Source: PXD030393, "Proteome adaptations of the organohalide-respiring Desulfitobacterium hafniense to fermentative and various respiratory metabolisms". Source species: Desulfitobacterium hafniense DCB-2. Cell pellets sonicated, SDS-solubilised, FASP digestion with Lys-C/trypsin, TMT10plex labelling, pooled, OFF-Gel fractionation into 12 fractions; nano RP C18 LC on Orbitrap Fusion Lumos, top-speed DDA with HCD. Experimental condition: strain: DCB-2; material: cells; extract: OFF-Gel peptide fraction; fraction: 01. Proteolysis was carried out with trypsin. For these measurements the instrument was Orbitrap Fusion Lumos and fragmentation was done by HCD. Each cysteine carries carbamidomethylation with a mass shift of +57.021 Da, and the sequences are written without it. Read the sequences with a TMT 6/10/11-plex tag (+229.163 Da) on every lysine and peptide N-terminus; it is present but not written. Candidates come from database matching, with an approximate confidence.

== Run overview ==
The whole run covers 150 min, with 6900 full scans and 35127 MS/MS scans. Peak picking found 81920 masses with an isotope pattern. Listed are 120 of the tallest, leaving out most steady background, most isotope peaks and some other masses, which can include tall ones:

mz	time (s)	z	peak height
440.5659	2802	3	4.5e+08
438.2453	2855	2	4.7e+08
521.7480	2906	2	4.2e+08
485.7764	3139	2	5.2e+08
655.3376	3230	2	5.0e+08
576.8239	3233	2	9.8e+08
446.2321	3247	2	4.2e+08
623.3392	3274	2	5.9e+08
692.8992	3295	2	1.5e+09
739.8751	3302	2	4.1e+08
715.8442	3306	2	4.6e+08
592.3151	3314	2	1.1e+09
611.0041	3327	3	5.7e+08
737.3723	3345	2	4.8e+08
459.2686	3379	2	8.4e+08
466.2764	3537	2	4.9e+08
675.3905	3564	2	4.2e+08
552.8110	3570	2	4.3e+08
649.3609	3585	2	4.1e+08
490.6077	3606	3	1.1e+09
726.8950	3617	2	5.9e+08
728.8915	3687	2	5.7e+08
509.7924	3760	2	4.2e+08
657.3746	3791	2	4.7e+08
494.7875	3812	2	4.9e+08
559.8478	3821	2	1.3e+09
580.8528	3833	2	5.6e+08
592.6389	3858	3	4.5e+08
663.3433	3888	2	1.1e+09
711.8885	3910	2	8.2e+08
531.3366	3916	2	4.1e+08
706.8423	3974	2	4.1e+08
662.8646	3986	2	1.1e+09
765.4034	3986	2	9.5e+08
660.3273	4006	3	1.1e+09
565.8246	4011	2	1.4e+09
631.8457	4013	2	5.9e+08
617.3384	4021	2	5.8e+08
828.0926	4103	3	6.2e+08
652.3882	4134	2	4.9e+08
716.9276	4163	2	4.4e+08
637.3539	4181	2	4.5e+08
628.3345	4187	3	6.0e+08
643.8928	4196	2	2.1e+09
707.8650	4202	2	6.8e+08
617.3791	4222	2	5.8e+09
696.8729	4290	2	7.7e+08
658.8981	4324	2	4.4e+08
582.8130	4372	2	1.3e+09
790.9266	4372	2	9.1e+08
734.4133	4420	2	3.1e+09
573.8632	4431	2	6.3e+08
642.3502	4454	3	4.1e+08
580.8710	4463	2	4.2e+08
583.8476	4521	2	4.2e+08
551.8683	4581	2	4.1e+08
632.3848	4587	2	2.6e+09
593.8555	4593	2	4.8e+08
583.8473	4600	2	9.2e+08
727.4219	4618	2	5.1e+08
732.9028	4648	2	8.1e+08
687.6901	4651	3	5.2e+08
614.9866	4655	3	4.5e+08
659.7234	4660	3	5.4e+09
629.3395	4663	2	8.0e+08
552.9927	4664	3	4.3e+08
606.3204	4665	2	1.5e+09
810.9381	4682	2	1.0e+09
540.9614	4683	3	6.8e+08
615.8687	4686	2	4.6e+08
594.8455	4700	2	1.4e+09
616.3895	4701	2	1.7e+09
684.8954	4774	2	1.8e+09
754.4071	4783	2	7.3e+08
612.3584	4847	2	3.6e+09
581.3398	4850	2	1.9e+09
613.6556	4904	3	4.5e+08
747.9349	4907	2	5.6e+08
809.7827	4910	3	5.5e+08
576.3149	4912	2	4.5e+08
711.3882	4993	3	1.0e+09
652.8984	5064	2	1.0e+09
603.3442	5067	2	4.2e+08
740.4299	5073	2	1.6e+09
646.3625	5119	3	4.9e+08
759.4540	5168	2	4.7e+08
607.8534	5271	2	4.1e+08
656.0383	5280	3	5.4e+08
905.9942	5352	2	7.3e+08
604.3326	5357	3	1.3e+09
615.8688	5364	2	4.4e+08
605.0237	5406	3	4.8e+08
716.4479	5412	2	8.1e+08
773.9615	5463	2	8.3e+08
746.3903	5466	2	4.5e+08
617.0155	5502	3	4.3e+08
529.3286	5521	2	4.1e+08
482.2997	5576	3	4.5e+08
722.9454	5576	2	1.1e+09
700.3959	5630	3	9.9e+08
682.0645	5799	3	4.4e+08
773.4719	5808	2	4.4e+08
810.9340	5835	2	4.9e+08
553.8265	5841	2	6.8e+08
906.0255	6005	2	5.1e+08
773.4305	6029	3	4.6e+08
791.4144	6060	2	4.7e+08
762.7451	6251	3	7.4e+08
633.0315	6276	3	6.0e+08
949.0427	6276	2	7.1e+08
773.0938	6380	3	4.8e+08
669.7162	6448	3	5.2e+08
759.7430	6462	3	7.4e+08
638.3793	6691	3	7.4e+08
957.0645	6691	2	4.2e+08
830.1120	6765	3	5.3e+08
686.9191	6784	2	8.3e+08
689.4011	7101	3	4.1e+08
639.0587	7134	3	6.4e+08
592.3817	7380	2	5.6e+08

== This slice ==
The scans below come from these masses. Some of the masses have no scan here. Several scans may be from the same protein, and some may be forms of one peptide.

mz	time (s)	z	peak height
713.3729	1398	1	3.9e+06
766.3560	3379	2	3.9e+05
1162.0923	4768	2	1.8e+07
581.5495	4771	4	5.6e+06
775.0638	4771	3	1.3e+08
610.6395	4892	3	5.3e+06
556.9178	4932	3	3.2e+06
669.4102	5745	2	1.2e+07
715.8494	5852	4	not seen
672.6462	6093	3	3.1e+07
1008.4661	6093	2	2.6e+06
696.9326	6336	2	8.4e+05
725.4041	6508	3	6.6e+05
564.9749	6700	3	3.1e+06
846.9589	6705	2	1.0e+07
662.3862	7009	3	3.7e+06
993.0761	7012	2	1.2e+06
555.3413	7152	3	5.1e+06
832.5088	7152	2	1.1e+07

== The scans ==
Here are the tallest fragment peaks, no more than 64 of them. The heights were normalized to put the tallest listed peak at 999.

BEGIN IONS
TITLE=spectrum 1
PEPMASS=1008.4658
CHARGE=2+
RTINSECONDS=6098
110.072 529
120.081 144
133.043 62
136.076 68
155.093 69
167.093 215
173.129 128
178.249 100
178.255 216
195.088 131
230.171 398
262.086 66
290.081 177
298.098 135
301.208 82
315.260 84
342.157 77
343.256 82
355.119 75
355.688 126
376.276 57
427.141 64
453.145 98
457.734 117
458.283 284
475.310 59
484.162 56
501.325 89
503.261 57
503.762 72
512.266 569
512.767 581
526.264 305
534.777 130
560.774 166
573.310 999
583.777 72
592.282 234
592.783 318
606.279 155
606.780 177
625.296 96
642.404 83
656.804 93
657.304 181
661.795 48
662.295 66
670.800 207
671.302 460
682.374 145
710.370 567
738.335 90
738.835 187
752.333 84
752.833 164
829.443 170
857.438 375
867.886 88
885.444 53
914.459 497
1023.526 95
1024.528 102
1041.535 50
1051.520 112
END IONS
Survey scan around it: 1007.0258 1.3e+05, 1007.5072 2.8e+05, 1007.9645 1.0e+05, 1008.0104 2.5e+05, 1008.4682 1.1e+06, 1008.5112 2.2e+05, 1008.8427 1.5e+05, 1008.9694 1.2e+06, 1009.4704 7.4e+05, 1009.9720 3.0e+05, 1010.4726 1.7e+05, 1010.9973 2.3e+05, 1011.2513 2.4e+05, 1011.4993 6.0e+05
Interpretation: IDDHFGHCEYFTVF
Estimated probability: 0.99
Peaks accounted for:
- 110.072: imm. H
- 120.081: imm. F
- 133.043: imm. C(cam)
- 136.076: imm. Y
- 230.171: whole tag
- 315.260: a1
- 342.157: internal HFG
- 343.256: b1
- 355.119: internal GHC
- 427.141: internal HCE
- 453.145: internal CEY
- 458.283: b2
- 484.162: internal GHCE
- 526.264: b7 2+
- 573.310: b3
- 606.279: b8 2+
- 606.780: b8 2+ isotope
- 661.795: b9-H2O 2+
- 662.295: b9-H2O 2+ isotope
- 670.800: b9 2+
- 682.374: a4
- 710.370: b4
- 752.333: b10 2+
- 829.443: a5
- 857.438: b5
- 914.459: b6
- 1023.526: a7
- 1024.528: a7 isotope
- 1051.520: b7

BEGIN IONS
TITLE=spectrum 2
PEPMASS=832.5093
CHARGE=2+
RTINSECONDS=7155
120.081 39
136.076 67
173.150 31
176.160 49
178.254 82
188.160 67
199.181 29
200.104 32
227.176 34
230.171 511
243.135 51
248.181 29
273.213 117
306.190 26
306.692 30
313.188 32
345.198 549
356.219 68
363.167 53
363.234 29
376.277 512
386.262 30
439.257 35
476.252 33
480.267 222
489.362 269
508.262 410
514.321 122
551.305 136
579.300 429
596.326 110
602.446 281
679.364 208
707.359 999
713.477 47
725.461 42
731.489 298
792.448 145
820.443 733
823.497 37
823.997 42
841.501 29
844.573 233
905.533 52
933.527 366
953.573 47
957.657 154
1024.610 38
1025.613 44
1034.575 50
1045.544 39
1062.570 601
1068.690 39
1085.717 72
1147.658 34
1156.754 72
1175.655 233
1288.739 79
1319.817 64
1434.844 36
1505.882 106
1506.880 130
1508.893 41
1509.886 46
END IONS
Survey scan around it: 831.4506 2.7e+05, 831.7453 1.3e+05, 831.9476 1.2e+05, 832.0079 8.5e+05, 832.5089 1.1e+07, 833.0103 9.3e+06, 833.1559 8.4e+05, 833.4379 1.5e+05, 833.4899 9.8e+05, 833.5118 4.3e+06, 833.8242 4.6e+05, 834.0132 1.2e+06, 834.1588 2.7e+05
Interpretation: DYAQLIELIK
Estimated probability: 0.99
Peaks accounted for:
- 136.076: imm. Y
- 199.181: internal LI-CO
- 200.104: internal AQ
- 227.176: internal LI
- 230.171: whole tag
- 243.135: internal IE
- 313.188: internal AQL
- 345.198: b1
- 356.219: internal LIE
- 363.167: internal YAQ
- 376.277: y1
- 476.252: internal YAQL
- 480.267: a2
- 489.362: y2
- 508.262: b2
- 551.305: a3
- 579.300: b3
- 602.446: y3
- 679.364: a4
- 707.359: b4
- 713.477: y4-H2O
- 731.489: y4
- 792.448: a5
- 820.443: b5
- 823.497: precursor-H2O 2+
- 823.997: precursor-NH3 2+
- 844.573: y5
- 905.533: a6
- 933.527: b6
- 957.657: y6
- 1034.575: a7
- 1045.544: b7-NH3
- 1062.570: b7
- 1068.690: y7-NH3
- 1085.717: y7
- 1147.658: a8
- 1156.754: y8
- 1175.655: b8
- 1288.739: b9
- 1319.817: y9

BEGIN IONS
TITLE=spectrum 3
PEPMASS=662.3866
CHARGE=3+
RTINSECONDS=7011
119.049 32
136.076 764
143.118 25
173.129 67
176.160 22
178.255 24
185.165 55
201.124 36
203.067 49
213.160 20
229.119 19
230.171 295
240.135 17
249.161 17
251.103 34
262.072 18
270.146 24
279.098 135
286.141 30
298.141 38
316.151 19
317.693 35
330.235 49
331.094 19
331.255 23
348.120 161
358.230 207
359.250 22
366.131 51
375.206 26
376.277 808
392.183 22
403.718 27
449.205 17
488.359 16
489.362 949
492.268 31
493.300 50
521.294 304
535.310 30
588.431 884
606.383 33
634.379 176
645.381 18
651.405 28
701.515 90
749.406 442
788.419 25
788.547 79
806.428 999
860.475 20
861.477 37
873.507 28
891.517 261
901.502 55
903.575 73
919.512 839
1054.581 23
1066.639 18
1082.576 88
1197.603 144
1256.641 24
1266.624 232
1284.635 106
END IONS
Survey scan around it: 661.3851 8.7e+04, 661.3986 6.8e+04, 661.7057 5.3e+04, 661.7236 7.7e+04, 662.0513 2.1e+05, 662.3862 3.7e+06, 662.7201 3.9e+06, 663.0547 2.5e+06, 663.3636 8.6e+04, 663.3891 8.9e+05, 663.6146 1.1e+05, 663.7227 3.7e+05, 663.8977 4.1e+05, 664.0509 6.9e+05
Interpretation: QYLDGLYDSIVLK
Estimated probability: 0.99
Peaks accounted for:
- 136.076: imm. Y
- 173.129: internal SI-CO
- 185.165: internal IV-CO
- 201.124: internal SI
- 203.067: internal DS
- 213.160: internal IV
- 229.119: internal LD
- 230.171: whole tag
- 251.103: internal YD-CO
- 279.098: internal YD
- 286.141: internal LDG
- 298.141: internal DSI-H2O
- 316.151: internal DSI
- 330.235: a1
- 348.120: internal YDS-H2O
- 358.230: b1
- 359.250: y1-NH3
- 366.131: internal YDS
- 376.277: y1
- 392.183: internal YLD
- 449.205: internal YLDG
- 489.362: y2
- 493.300: a2
- 521.294: b2
- 588.431: y3
- 606.383: a3
- 634.379: b3
- 701.515: y4
- 749.406: b4
- 788.419: b5-H2O
- 788.547: y5
- 806.428: b5
- 891.517: a6
- 901.502: b6-H2O
- 903.575: y6
- 919.512: b6
- 1054.581: a7
- 1066.639: y7
- 1082.576: b7
- 1197.603: b8
- 1256.641: a9
- 1266.624: b9-H2O
- 1284.635: b9

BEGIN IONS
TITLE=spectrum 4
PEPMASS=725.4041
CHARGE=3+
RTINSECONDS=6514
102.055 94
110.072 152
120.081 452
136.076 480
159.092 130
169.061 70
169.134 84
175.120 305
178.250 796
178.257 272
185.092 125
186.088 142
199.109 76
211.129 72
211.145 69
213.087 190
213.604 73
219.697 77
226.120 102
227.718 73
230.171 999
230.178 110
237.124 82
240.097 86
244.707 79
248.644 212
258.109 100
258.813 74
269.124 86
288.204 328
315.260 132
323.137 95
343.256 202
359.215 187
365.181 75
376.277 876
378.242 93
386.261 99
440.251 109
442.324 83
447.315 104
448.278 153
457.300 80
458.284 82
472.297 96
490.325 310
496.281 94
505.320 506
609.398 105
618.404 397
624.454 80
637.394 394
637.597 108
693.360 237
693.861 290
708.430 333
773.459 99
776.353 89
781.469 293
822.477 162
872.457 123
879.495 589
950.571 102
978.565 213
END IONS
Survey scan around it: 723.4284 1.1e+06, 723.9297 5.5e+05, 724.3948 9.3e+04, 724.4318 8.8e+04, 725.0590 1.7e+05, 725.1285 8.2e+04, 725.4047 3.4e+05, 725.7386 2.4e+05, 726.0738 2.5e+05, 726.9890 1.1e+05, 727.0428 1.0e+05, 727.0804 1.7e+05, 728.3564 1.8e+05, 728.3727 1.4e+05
Interpretation: LFFANGVGQETYLEK
Estimated probability: 0.99
Peaks accounted for:
- 102.055: imm. E
- 120.081: imm. F
- 136.076: imm. Y
- 186.088: internal AN
- 230.171: whole tag
- 240.097: internal QE-H2O
- 258.109: internal QE
- 315.260: a1
- 343.256: b1
- 376.277: y1
- 490.325: b2
- 505.320: y2
- 609.398: a3
- 618.404: y3
- 637.394: b3
- 708.430: b4
- 781.469: y4
- 822.477: b5
- 879.495: b6
- 950.571: a7
- 978.565: b7

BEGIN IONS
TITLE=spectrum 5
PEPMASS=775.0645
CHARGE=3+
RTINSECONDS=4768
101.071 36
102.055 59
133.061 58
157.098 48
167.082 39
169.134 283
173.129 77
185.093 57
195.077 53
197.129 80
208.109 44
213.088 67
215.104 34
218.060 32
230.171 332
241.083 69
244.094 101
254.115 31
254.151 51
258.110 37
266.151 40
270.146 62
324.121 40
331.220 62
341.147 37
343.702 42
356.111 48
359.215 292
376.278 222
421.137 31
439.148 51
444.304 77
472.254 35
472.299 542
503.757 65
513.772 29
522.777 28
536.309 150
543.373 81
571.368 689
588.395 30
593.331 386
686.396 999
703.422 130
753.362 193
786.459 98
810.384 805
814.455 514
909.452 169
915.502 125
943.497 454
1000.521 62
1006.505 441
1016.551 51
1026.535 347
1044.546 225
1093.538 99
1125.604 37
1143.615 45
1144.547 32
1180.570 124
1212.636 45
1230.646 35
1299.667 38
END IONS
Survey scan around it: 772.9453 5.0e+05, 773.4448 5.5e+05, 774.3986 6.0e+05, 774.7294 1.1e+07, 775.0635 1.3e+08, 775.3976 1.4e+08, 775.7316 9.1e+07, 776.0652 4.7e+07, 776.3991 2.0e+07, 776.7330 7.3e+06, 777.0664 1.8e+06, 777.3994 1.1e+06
Interpretation: ELVDQETVSSPVGCGCK
Estimated probability: 0.99
Peaks accounted for:
- 101.071: imm. Q
- 102.055: imm. E
- 157.098: internal VG
- 167.082: internal SP-H2O
- 169.134: internal PV-CO
- 185.093: internal SP
- 197.129: internal PV
- 215.104: internal VD
- 218.060: internal GC
- 230.171: whole tag
- 244.094: internal DQ
- 254.151: internal PVG
- 258.110: internal QE
- 331.220: a1
- 359.215: b1
- 376.278: y1
- 444.304: a2
- 472.299: b2
- 503.757: y7 2+
- 536.309: y2
- 543.373: a3
- 571.368: b3
- 593.331: y3
- 686.396: b4
- 753.362: y4
- 786.459: a5
- 810.384: y5
- 814.455: b5
- 909.452: y6
- 915.502: a6
- 943.497: b6
- 1006.505: y7
- 1016.551: a7
- 1026.535: b7-H2O
- 1044.546: b7
- 1093.538: y8
- 1125.604: b8-H2O
- 1143.615: b8
- 1180.570: y9
- 1212.636: b9-H2O
- 1230.646: b9
- 1299.667: b10-H2O

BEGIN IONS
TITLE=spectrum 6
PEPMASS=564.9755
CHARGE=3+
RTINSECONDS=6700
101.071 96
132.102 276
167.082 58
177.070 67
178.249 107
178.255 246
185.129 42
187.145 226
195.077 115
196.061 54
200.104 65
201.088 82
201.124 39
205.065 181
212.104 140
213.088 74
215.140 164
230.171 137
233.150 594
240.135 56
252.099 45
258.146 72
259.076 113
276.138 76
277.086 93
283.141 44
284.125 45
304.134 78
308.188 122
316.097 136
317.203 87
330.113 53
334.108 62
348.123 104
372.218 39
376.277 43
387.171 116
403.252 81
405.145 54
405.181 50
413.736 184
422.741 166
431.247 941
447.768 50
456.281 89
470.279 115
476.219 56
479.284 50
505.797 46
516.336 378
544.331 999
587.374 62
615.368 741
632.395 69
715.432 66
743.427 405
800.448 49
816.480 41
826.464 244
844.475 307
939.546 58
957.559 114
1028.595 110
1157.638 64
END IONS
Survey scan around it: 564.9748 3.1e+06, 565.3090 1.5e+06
Interpretation: SNIAQTLAEM(+15.99)GVTL
Estimated probability: 0.99
Peaks accounted for:
- 101.071: imm. Q
- 132.102: y1
- 177.070: internal M(+15.99)G-CO
- 185.129: internal IA
- 200.104: internal AQ
- 201.088: internal AE
- 201.124: internal VT
- 205.065: internal M(+15.99)G
- 215.140: y2-H2O
- 230.171: whole tag
- 233.150: y2
- 240.135: internal GVT-H2O
- 258.146: internal GVT
- 259.076: internal EM(+15.99)-H2O
- 277.086: internal EM(+15.99)
- 304.134: internal M(+15.99)GV
- 316.097: internal EM(+15.99)G-H2O
- 317.203: b1
- 330.113: internal AEM(+15.99)-H2O
- 334.108: internal EM(+15.99)G
- 348.123: internal AEM(+15.99)
- 403.252: a2
- 405.145: internal AEM(+15.99)G
- 405.181: internal M(+15.99)GVT
- 431.247: b2
- 516.336: a3
- 544.331: b3
- 587.374: a4
- 615.368: b4
- 715.432: a5
- 743.427: b5
- 816.480: a6
- 826.464: b6-H2O
- 844.475: b6
- 939.546: b7-H2O
- 957.559: b7
- 1028.595: b8
- 1157.638: b9

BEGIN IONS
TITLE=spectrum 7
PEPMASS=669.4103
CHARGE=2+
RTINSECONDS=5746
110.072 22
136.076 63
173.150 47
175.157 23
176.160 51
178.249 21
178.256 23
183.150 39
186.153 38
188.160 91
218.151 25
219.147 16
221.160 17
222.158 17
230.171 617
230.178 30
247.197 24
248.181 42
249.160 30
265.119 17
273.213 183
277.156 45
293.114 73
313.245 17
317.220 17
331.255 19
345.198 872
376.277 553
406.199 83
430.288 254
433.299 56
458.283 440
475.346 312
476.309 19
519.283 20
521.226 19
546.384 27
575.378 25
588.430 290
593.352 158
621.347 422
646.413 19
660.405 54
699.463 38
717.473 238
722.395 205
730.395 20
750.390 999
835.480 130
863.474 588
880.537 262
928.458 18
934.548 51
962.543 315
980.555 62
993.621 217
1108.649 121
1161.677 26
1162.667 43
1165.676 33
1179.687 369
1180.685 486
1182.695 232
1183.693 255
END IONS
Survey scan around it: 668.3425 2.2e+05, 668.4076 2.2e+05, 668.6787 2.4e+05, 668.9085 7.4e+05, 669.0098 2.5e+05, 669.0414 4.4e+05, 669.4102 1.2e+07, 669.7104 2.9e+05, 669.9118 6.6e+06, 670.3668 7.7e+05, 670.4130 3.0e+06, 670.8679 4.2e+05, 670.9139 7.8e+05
Interpretation: DLYELVK
Estimated probability: 0.99
Peaks accounted for:
- 136.076: imm. Y
- 230.171: whole tag
- 249.160: internal LY-CO
- 265.119: internal YE-CO
- 277.156: internal LY
- 293.114: internal YE
- 345.198: b1
- 376.277: y1
- 406.199: internal LYE
- 430.288: a2
- 458.283: b2
- 475.346: y2
- 519.283: internal LYEL
- 588.430: y3
- 593.352: a3
- 621.347: b3
- 660.405: precursor-H2O 2+
- 699.463: y4-H2O
- 717.473: y4
- 722.395: a4
- 750.390: b4
- 835.480: a5
- 863.474: b5
- 880.537: y5
- 934.548: a6
- 962.543: b6
- 993.621: y6

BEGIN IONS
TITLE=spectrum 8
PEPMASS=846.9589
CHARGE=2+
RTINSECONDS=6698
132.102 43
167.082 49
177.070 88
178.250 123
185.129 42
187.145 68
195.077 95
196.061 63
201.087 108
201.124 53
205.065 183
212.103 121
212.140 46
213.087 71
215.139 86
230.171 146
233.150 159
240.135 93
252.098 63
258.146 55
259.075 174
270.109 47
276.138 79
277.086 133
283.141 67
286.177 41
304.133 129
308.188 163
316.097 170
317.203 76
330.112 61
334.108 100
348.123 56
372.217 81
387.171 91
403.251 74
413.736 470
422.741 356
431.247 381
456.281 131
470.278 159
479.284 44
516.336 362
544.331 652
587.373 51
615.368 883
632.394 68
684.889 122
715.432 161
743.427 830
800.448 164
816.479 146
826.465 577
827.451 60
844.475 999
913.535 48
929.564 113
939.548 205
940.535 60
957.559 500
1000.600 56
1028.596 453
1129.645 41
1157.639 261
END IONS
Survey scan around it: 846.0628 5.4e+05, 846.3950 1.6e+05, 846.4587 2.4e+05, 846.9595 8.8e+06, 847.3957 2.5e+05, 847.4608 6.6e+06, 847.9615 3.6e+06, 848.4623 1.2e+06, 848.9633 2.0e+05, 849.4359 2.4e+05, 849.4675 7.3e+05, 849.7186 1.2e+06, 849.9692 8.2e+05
Same neutral mass as scan 6, in a different charge state and at about the same time. Shared peaks include scan 6's b4, b5, b6, b7, b8, b9, y1 and y2.
Interpretation: SNIAQTLAEM(+15.99)GVTL
Estimated probability: 0.99
Peaks accounted for:
- 132.102: y1
- 177.070: internal M(+15.99)G-CO
- 185.129: internal IA
- 201.087: internal AE
- 201.124: internal VT
- 205.065: internal M(+15.99)G
- 215.139: y2-H2O
- 230.171: whole tag
- 233.150: y2
- 240.135: internal GVT-H2O
- 258.146: internal GVT
- 259.075: internal EM(+15.99)-H2O
- 277.086: internal EM(+15.99)
- 286.177: internal TLA
- 304.133: internal M(+15.99)GV
- 316.097: internal EM(+15.99)G-H2O
- 317.203: b1
- 330.112: internal AEM(+15.99)-H2O
- 334.108: internal EM(+15.99)G
- 348.123: internal AEM(+15.99)
- 403.251: a2
- 431.247: b2
- 516.336: a3
- 544.331: b3
- 587.373: a4
- 615.368: b4
- 715.432: a5
- 743.427: b5
- 816.479: a6
- 826.465: b6-H2O
- 827.451: b6-NH3
- 844.475: b6
- 929.564: a7
- 939.548: b7-H2O
- 940.535: b7-NH3
- 957.559: b7
- 1000.600: a8
- 1028.596: b8
- 1129.645: a9
- 1157.639: b9

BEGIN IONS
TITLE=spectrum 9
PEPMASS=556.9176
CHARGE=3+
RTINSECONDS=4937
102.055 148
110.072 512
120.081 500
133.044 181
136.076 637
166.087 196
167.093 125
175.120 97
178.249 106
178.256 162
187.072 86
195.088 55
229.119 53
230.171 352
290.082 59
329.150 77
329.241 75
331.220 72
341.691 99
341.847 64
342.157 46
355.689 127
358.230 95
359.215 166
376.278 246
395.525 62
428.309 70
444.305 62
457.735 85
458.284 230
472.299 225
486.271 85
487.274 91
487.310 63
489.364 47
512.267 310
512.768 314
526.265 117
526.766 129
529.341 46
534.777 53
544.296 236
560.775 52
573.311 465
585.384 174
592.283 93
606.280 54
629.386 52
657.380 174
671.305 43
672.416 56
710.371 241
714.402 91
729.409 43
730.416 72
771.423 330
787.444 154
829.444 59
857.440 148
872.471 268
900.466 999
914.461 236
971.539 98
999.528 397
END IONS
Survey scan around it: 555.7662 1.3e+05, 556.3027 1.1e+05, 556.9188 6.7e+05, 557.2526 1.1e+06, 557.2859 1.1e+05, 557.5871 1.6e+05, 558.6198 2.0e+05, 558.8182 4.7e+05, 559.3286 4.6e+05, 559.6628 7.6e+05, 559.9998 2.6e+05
Compared with scan 1, this peptide measures about 347.19 Da lighter. Shared peaks include that scan's b2, b3, b4, b5, b6, b7 2+ and b8 2+.
Interpretation: IDDHFGHCEYF
Estimated probability: 0.99
Peaks accounted for:
- 102.055: imm. E
- 110.072: imm. H
- 120.081: imm. F
- 133.044: imm. C(cam)
- 136.076: imm. Y
- 166.087: y1
- 230.171: whole tag
- 329.150: y2
- 342.157: internal HFG
- 355.689: b4 2+
- 457.735: b6 2+
- 458.284: b2
- 526.265: b7 2+
- 526.766: b7 2+ isotope
- 573.311: b3
- 606.280: b8 2+
- 710.371: b4
- 829.444: a5
- 857.440: b5
- 914.461: b6

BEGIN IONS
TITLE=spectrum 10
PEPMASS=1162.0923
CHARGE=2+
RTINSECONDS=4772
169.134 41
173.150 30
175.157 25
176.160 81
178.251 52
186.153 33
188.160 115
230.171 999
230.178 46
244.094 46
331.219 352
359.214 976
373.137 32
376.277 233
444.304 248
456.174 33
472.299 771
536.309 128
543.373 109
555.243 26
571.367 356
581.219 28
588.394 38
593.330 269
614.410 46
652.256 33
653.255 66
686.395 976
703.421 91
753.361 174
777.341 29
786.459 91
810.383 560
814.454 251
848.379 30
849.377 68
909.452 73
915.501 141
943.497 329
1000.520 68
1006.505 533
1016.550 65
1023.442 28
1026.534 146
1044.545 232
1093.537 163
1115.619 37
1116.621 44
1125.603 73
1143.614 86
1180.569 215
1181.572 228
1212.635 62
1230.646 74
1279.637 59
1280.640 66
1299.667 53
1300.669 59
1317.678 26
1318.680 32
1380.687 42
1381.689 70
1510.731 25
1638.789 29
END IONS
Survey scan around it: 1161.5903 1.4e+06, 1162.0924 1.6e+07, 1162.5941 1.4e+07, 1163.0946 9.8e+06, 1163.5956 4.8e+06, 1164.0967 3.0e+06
The same neutral mass as scan 5, at another charge and at about the same time. The peaks in common include that scan's y2, y3, y4, y5, y6, y7, y8 and y9.
Interpretation: ELVDQETVSSPVGCGCK
Estimated probability: 0.99
Peaks accounted for:
- 230.171: whole tag
- 244.094: internal DQ
- 331.219: a1
- 359.214: b1
- 373.137: internal DQE
- 376.277: y1
- 444.304: a2
- 472.299: b2
- 536.309: y2
- 543.373: a3
- 571.367: b3
- 593.330: y3
- 686.395: b4
- 753.361: y4
- 786.459: a5
- 810.383: y5
- 814.454: b5
- 909.452: y6
- 915.501: a6
- 943.497: b6
- 1006.505: y7
- 1016.550: a7
- 1026.534: b7-H2O
- 1044.545: b7
- 1093.537: y8
- 1115.619: a8
- 1116.621: a8 isotope
- 1125.603: b8-H2O
- 1143.614: b8
- 1180.569: y9
- 1181.572: y9 isotope
- 1212.635: b9-H2O
- 1230.646: b9
- 1279.637: y10
- 1280.640: y10 isotope
- 1299.667: b10-H2O
- 1300.669: b10-H2O isotope
- 1317.678: b10
- 1318.680: b10 isotope
- 1380.687: y11
- 1381.689: y11 isotope

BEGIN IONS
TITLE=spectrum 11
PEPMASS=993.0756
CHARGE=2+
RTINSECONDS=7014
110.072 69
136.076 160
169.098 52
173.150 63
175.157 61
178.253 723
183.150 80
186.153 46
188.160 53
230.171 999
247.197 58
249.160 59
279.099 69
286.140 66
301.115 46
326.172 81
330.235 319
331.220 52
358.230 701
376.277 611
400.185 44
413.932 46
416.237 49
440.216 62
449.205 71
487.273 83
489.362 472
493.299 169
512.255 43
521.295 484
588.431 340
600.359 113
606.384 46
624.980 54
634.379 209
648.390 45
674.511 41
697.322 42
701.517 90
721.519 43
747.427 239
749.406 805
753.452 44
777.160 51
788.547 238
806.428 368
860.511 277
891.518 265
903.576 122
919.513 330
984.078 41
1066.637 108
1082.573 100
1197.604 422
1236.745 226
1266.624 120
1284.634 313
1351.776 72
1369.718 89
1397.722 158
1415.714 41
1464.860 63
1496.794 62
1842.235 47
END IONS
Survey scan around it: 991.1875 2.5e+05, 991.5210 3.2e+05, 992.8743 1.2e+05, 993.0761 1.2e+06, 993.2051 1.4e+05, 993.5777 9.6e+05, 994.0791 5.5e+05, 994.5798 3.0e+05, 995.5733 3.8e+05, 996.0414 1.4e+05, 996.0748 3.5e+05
Same neutral mass as scan 3, at another charge and at about the same time. The peaks in common include scan 3's b9, y1, y2, y3, y4, y5, y6 and y7.
Interpretation: QYLDGLYDSIVLK
Estimated probability: 0.99
Peaks accounted for:
- 136.076: imm. Y
- 230.171: whole tag
- 279.099: internal YD
- 286.140: internal LDG
- 330.235: a1
- 358.230: b1
- 376.277: y1
- 449.205: internal YLDG
- 489.362: y2
- 493.299: a2
- 521.295: b2
- 588.431: y3
- 606.384: a3
- 634.379: b3
- 701.517: y4
- 749.406: b4
- 788.547: y5
- 806.428: b5
- 891.518: a6
- 903.576: y6
- 919.513: b6
- 984.078: precursor-H2O 2+
- 1066.637: y7
- 1082.573: b7
- 1197.604: b8
- 1236.745: y9
- 1266.624: b9-H2O
- 1284.634: b9
- 1351.776: y10
- 1369.718: a10
- 1397.722: b10
- 1464.860: y11
- 1496.794: b11

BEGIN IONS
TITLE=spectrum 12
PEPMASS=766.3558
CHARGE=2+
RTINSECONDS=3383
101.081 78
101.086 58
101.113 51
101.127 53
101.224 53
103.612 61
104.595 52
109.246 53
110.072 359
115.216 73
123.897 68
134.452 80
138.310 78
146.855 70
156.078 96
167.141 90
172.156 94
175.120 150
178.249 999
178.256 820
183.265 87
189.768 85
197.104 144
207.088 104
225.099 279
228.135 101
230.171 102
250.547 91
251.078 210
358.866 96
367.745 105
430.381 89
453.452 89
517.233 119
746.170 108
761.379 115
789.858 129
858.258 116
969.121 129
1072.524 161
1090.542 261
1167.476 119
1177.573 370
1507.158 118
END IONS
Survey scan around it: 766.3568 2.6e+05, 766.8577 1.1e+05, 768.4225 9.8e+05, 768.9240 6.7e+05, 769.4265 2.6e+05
Interpretation: unassigned

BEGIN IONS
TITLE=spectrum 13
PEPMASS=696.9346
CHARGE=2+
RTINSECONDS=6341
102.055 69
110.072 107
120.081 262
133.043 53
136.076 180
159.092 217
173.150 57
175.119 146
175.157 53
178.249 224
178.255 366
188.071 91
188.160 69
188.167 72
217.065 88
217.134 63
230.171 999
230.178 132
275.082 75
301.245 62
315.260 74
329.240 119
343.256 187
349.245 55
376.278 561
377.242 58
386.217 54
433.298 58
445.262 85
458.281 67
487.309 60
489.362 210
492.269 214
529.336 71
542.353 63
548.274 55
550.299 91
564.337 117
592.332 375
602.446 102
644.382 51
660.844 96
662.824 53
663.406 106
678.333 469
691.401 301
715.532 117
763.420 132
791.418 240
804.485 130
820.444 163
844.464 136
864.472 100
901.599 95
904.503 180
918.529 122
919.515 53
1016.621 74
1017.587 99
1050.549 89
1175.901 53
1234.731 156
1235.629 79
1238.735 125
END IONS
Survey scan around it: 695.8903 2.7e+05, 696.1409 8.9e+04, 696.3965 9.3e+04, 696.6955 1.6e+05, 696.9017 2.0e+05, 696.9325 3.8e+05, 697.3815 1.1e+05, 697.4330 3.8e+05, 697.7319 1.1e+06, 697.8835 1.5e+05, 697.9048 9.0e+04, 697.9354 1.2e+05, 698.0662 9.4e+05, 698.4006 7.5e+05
Interpretation: FDADLILK
Estimated probability: 0.99
Peaks accounted for:
- 120.081: imm. F
- 230.171: whole tag
- 349.245: a1
- 376.278: y1
- 377.242: b1
- 489.362: y2
- 492.269: b2
- 602.446: y3
- 678.333: b4
- 715.532: y4
- 763.420: a5
- 791.418: b5
- 901.599: y6
- 904.503: b6
- 1016.621: y7
- 1017.587: b7

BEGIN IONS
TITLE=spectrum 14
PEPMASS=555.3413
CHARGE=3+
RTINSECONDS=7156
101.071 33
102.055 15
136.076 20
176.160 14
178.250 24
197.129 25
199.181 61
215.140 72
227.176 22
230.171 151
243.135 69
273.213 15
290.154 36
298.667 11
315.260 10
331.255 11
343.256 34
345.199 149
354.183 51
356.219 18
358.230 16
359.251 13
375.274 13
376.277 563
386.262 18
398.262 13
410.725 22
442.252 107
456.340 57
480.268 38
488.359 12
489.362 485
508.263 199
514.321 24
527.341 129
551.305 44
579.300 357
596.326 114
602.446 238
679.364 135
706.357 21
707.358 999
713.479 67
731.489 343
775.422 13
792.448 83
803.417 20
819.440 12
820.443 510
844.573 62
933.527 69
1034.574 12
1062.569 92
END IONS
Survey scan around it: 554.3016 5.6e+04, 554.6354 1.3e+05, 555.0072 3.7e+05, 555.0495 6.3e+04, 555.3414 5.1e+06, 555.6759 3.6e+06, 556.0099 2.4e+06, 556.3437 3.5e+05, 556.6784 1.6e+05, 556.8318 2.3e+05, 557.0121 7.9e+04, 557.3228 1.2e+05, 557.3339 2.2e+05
The same neutral mass as scan 2, at another charge and at about the same time. The peaks in common include that scan's b5, b6, b7, y1, y2, y3, y4 and y5.
Interpretation: DYAQLIELIK
Estimated probability: 0.99
Peaks accounted for:
- 101.071: imm. Q
- 102.055: imm. E
- 136.076: imm. Y
- 199.181: internal LI-CO
- 215.140: internal IE-CO
- 227.176: internal LI
- 230.171: whole tag
- 243.135: internal IE
- 345.199: b1
- 356.219: internal LIE
- 359.251: y1-NH3
- 376.277: y1
- 480.268: a2
- 489.362: y2
- 508.263: b2
- 551.305: a3
- 579.300: b3
- 602.446: y3
- 679.364: a4
- 707.358: b4
- 713.479: y4-H2O
- 731.489: y4
- 792.448: a5
- 803.417: b5-NH3
- 820.443: b5
- 844.573: y5
- 933.527: b6
- 1034.574: a7
- 1062.569: b7

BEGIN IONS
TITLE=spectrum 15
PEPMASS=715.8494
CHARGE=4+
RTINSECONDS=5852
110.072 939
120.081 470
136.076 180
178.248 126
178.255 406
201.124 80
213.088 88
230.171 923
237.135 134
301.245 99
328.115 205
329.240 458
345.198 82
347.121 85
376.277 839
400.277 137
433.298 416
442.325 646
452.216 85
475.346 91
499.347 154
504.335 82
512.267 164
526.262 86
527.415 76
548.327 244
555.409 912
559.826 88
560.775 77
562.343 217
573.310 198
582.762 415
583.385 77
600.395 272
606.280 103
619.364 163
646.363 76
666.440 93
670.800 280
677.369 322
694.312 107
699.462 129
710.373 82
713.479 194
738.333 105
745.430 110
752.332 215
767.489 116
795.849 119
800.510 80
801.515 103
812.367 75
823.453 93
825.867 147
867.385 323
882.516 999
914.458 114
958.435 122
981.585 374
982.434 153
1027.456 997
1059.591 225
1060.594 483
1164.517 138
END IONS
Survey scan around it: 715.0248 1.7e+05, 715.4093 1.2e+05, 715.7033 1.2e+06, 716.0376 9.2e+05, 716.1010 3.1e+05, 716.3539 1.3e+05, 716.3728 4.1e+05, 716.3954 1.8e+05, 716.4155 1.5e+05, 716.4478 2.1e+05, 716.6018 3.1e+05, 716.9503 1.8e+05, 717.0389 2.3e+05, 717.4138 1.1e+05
Against scan 1, the neutral mass is about 844.45 Da heavier. Recurring here: that scan's b3, b4, b6, b7 2+, b8 2+, b9 2+ and b10 2+.
Interpretation: IDDHFGHCEYFTVFSVDEGK
Estimated probability: 0.99
Peaks accounted for:
- 110.072: imm. H
- 120.081: imm. F
- 136.076: imm. Y
- 230.171: whole tag
- 376.277: y1
- 433.298: y2
- 526.262: b7 2+
- 562.343: y3
- 573.310: b3
- 606.280: b8 2+
- 670.800: b9 2+
- 677.369: y4
- 710.373: b4
- 752.332: b10 2+
- 825.867: b11 2+
- 867.385: b12-H2O 2+
- 914.458: b6

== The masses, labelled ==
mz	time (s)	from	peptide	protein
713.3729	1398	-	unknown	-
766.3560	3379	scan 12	unknown	-
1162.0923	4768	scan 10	ELVDQETVSSPVGCGCK	Dinitrogenase iron-molybdenum cofactor biosynthesis protein (B8G0M1)
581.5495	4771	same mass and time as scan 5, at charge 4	ELVDQETVSSPVGCGCK	Dinitrogenase iron-molybdenum cofactor biosynthesis protein (B8G0M1)
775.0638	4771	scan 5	ELVDQETVSSPVGCGCK	Dinitrogenase iron-molybdenum cofactor biosynthesis protein (B8G0M1)
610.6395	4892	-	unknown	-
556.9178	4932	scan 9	IDDHFGHCEYF	Dinitrogenase iron-molybdenum cofactor biosynthesis protein (B8G0M1)
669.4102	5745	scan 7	DLYELVK	ATPase (B8FVQ3)
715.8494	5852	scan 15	IDDHFGHCEYFTVFSVDEGK	Dinitrogenase iron-molybdenum cofactor biosynthesis protein (B8G0M1)
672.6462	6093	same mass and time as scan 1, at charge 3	IDDHFGHCEYFTVF	Dinitrogenase iron-molybdenum cofactor biosynthesis protein (B8G0M1)
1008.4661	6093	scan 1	IDDHFGHCEYFTVF	Dinitrogenase iron-molybdenum cofactor biosynthesis protein (B8G0M1)
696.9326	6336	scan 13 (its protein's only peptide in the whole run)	FDADLILK	AMP-dependent synthetase and ligase (B8FQW8) (rests on one peptide)
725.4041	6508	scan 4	LFFANGVGQETYLEK	Periplasmic solute binding protein (B8FYU8)
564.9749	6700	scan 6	SNIAQTLAEM(+15.99)GVTL	Dinitrogenase iron-molybdenum cofactor biosynthesis protein (B8G0M1)
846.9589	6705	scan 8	SNIAQTLAEM(+15.99)GVTL	Dinitrogenase iron-molybdenum cofactor biosynthesis protein (B8G0M1)
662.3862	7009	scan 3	QYLDGLYDSIVLK	ATPase (B8FVQ3)
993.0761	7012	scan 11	QYLDGLYDSIVLK	ATPase (B8FVQ3)
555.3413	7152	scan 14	DYAQLIELIK	Periplasmic solute binding protein (B8FYU8)
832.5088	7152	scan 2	DYAQLIELIK	Periplasmic solute binding protein (B8FYU8)

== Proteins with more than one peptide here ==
- Scans 1, 5, 6, 8, 9, 10 and 15: 5 peptides of Dinitrogenase iron-molybdenum cofactor biosynthesis protein (Dhaf_0222, B8G0M1). These scans cover residues 12-31 and 33-63 of its 120 residues.
- Scans 2, 4 and 14: 2 peptides of Periplasmic solute binding protein (Dhaf_2998, B8FYU8). These scans cover residues 89-103 and 256-265 of its 328 residues.
- Scans 3, 7 and 11: 2 peptides of ATPase (Dhaf_4450, B8FVQ3). These scans cover residues 70-76 and 185-197 of its 398 residues.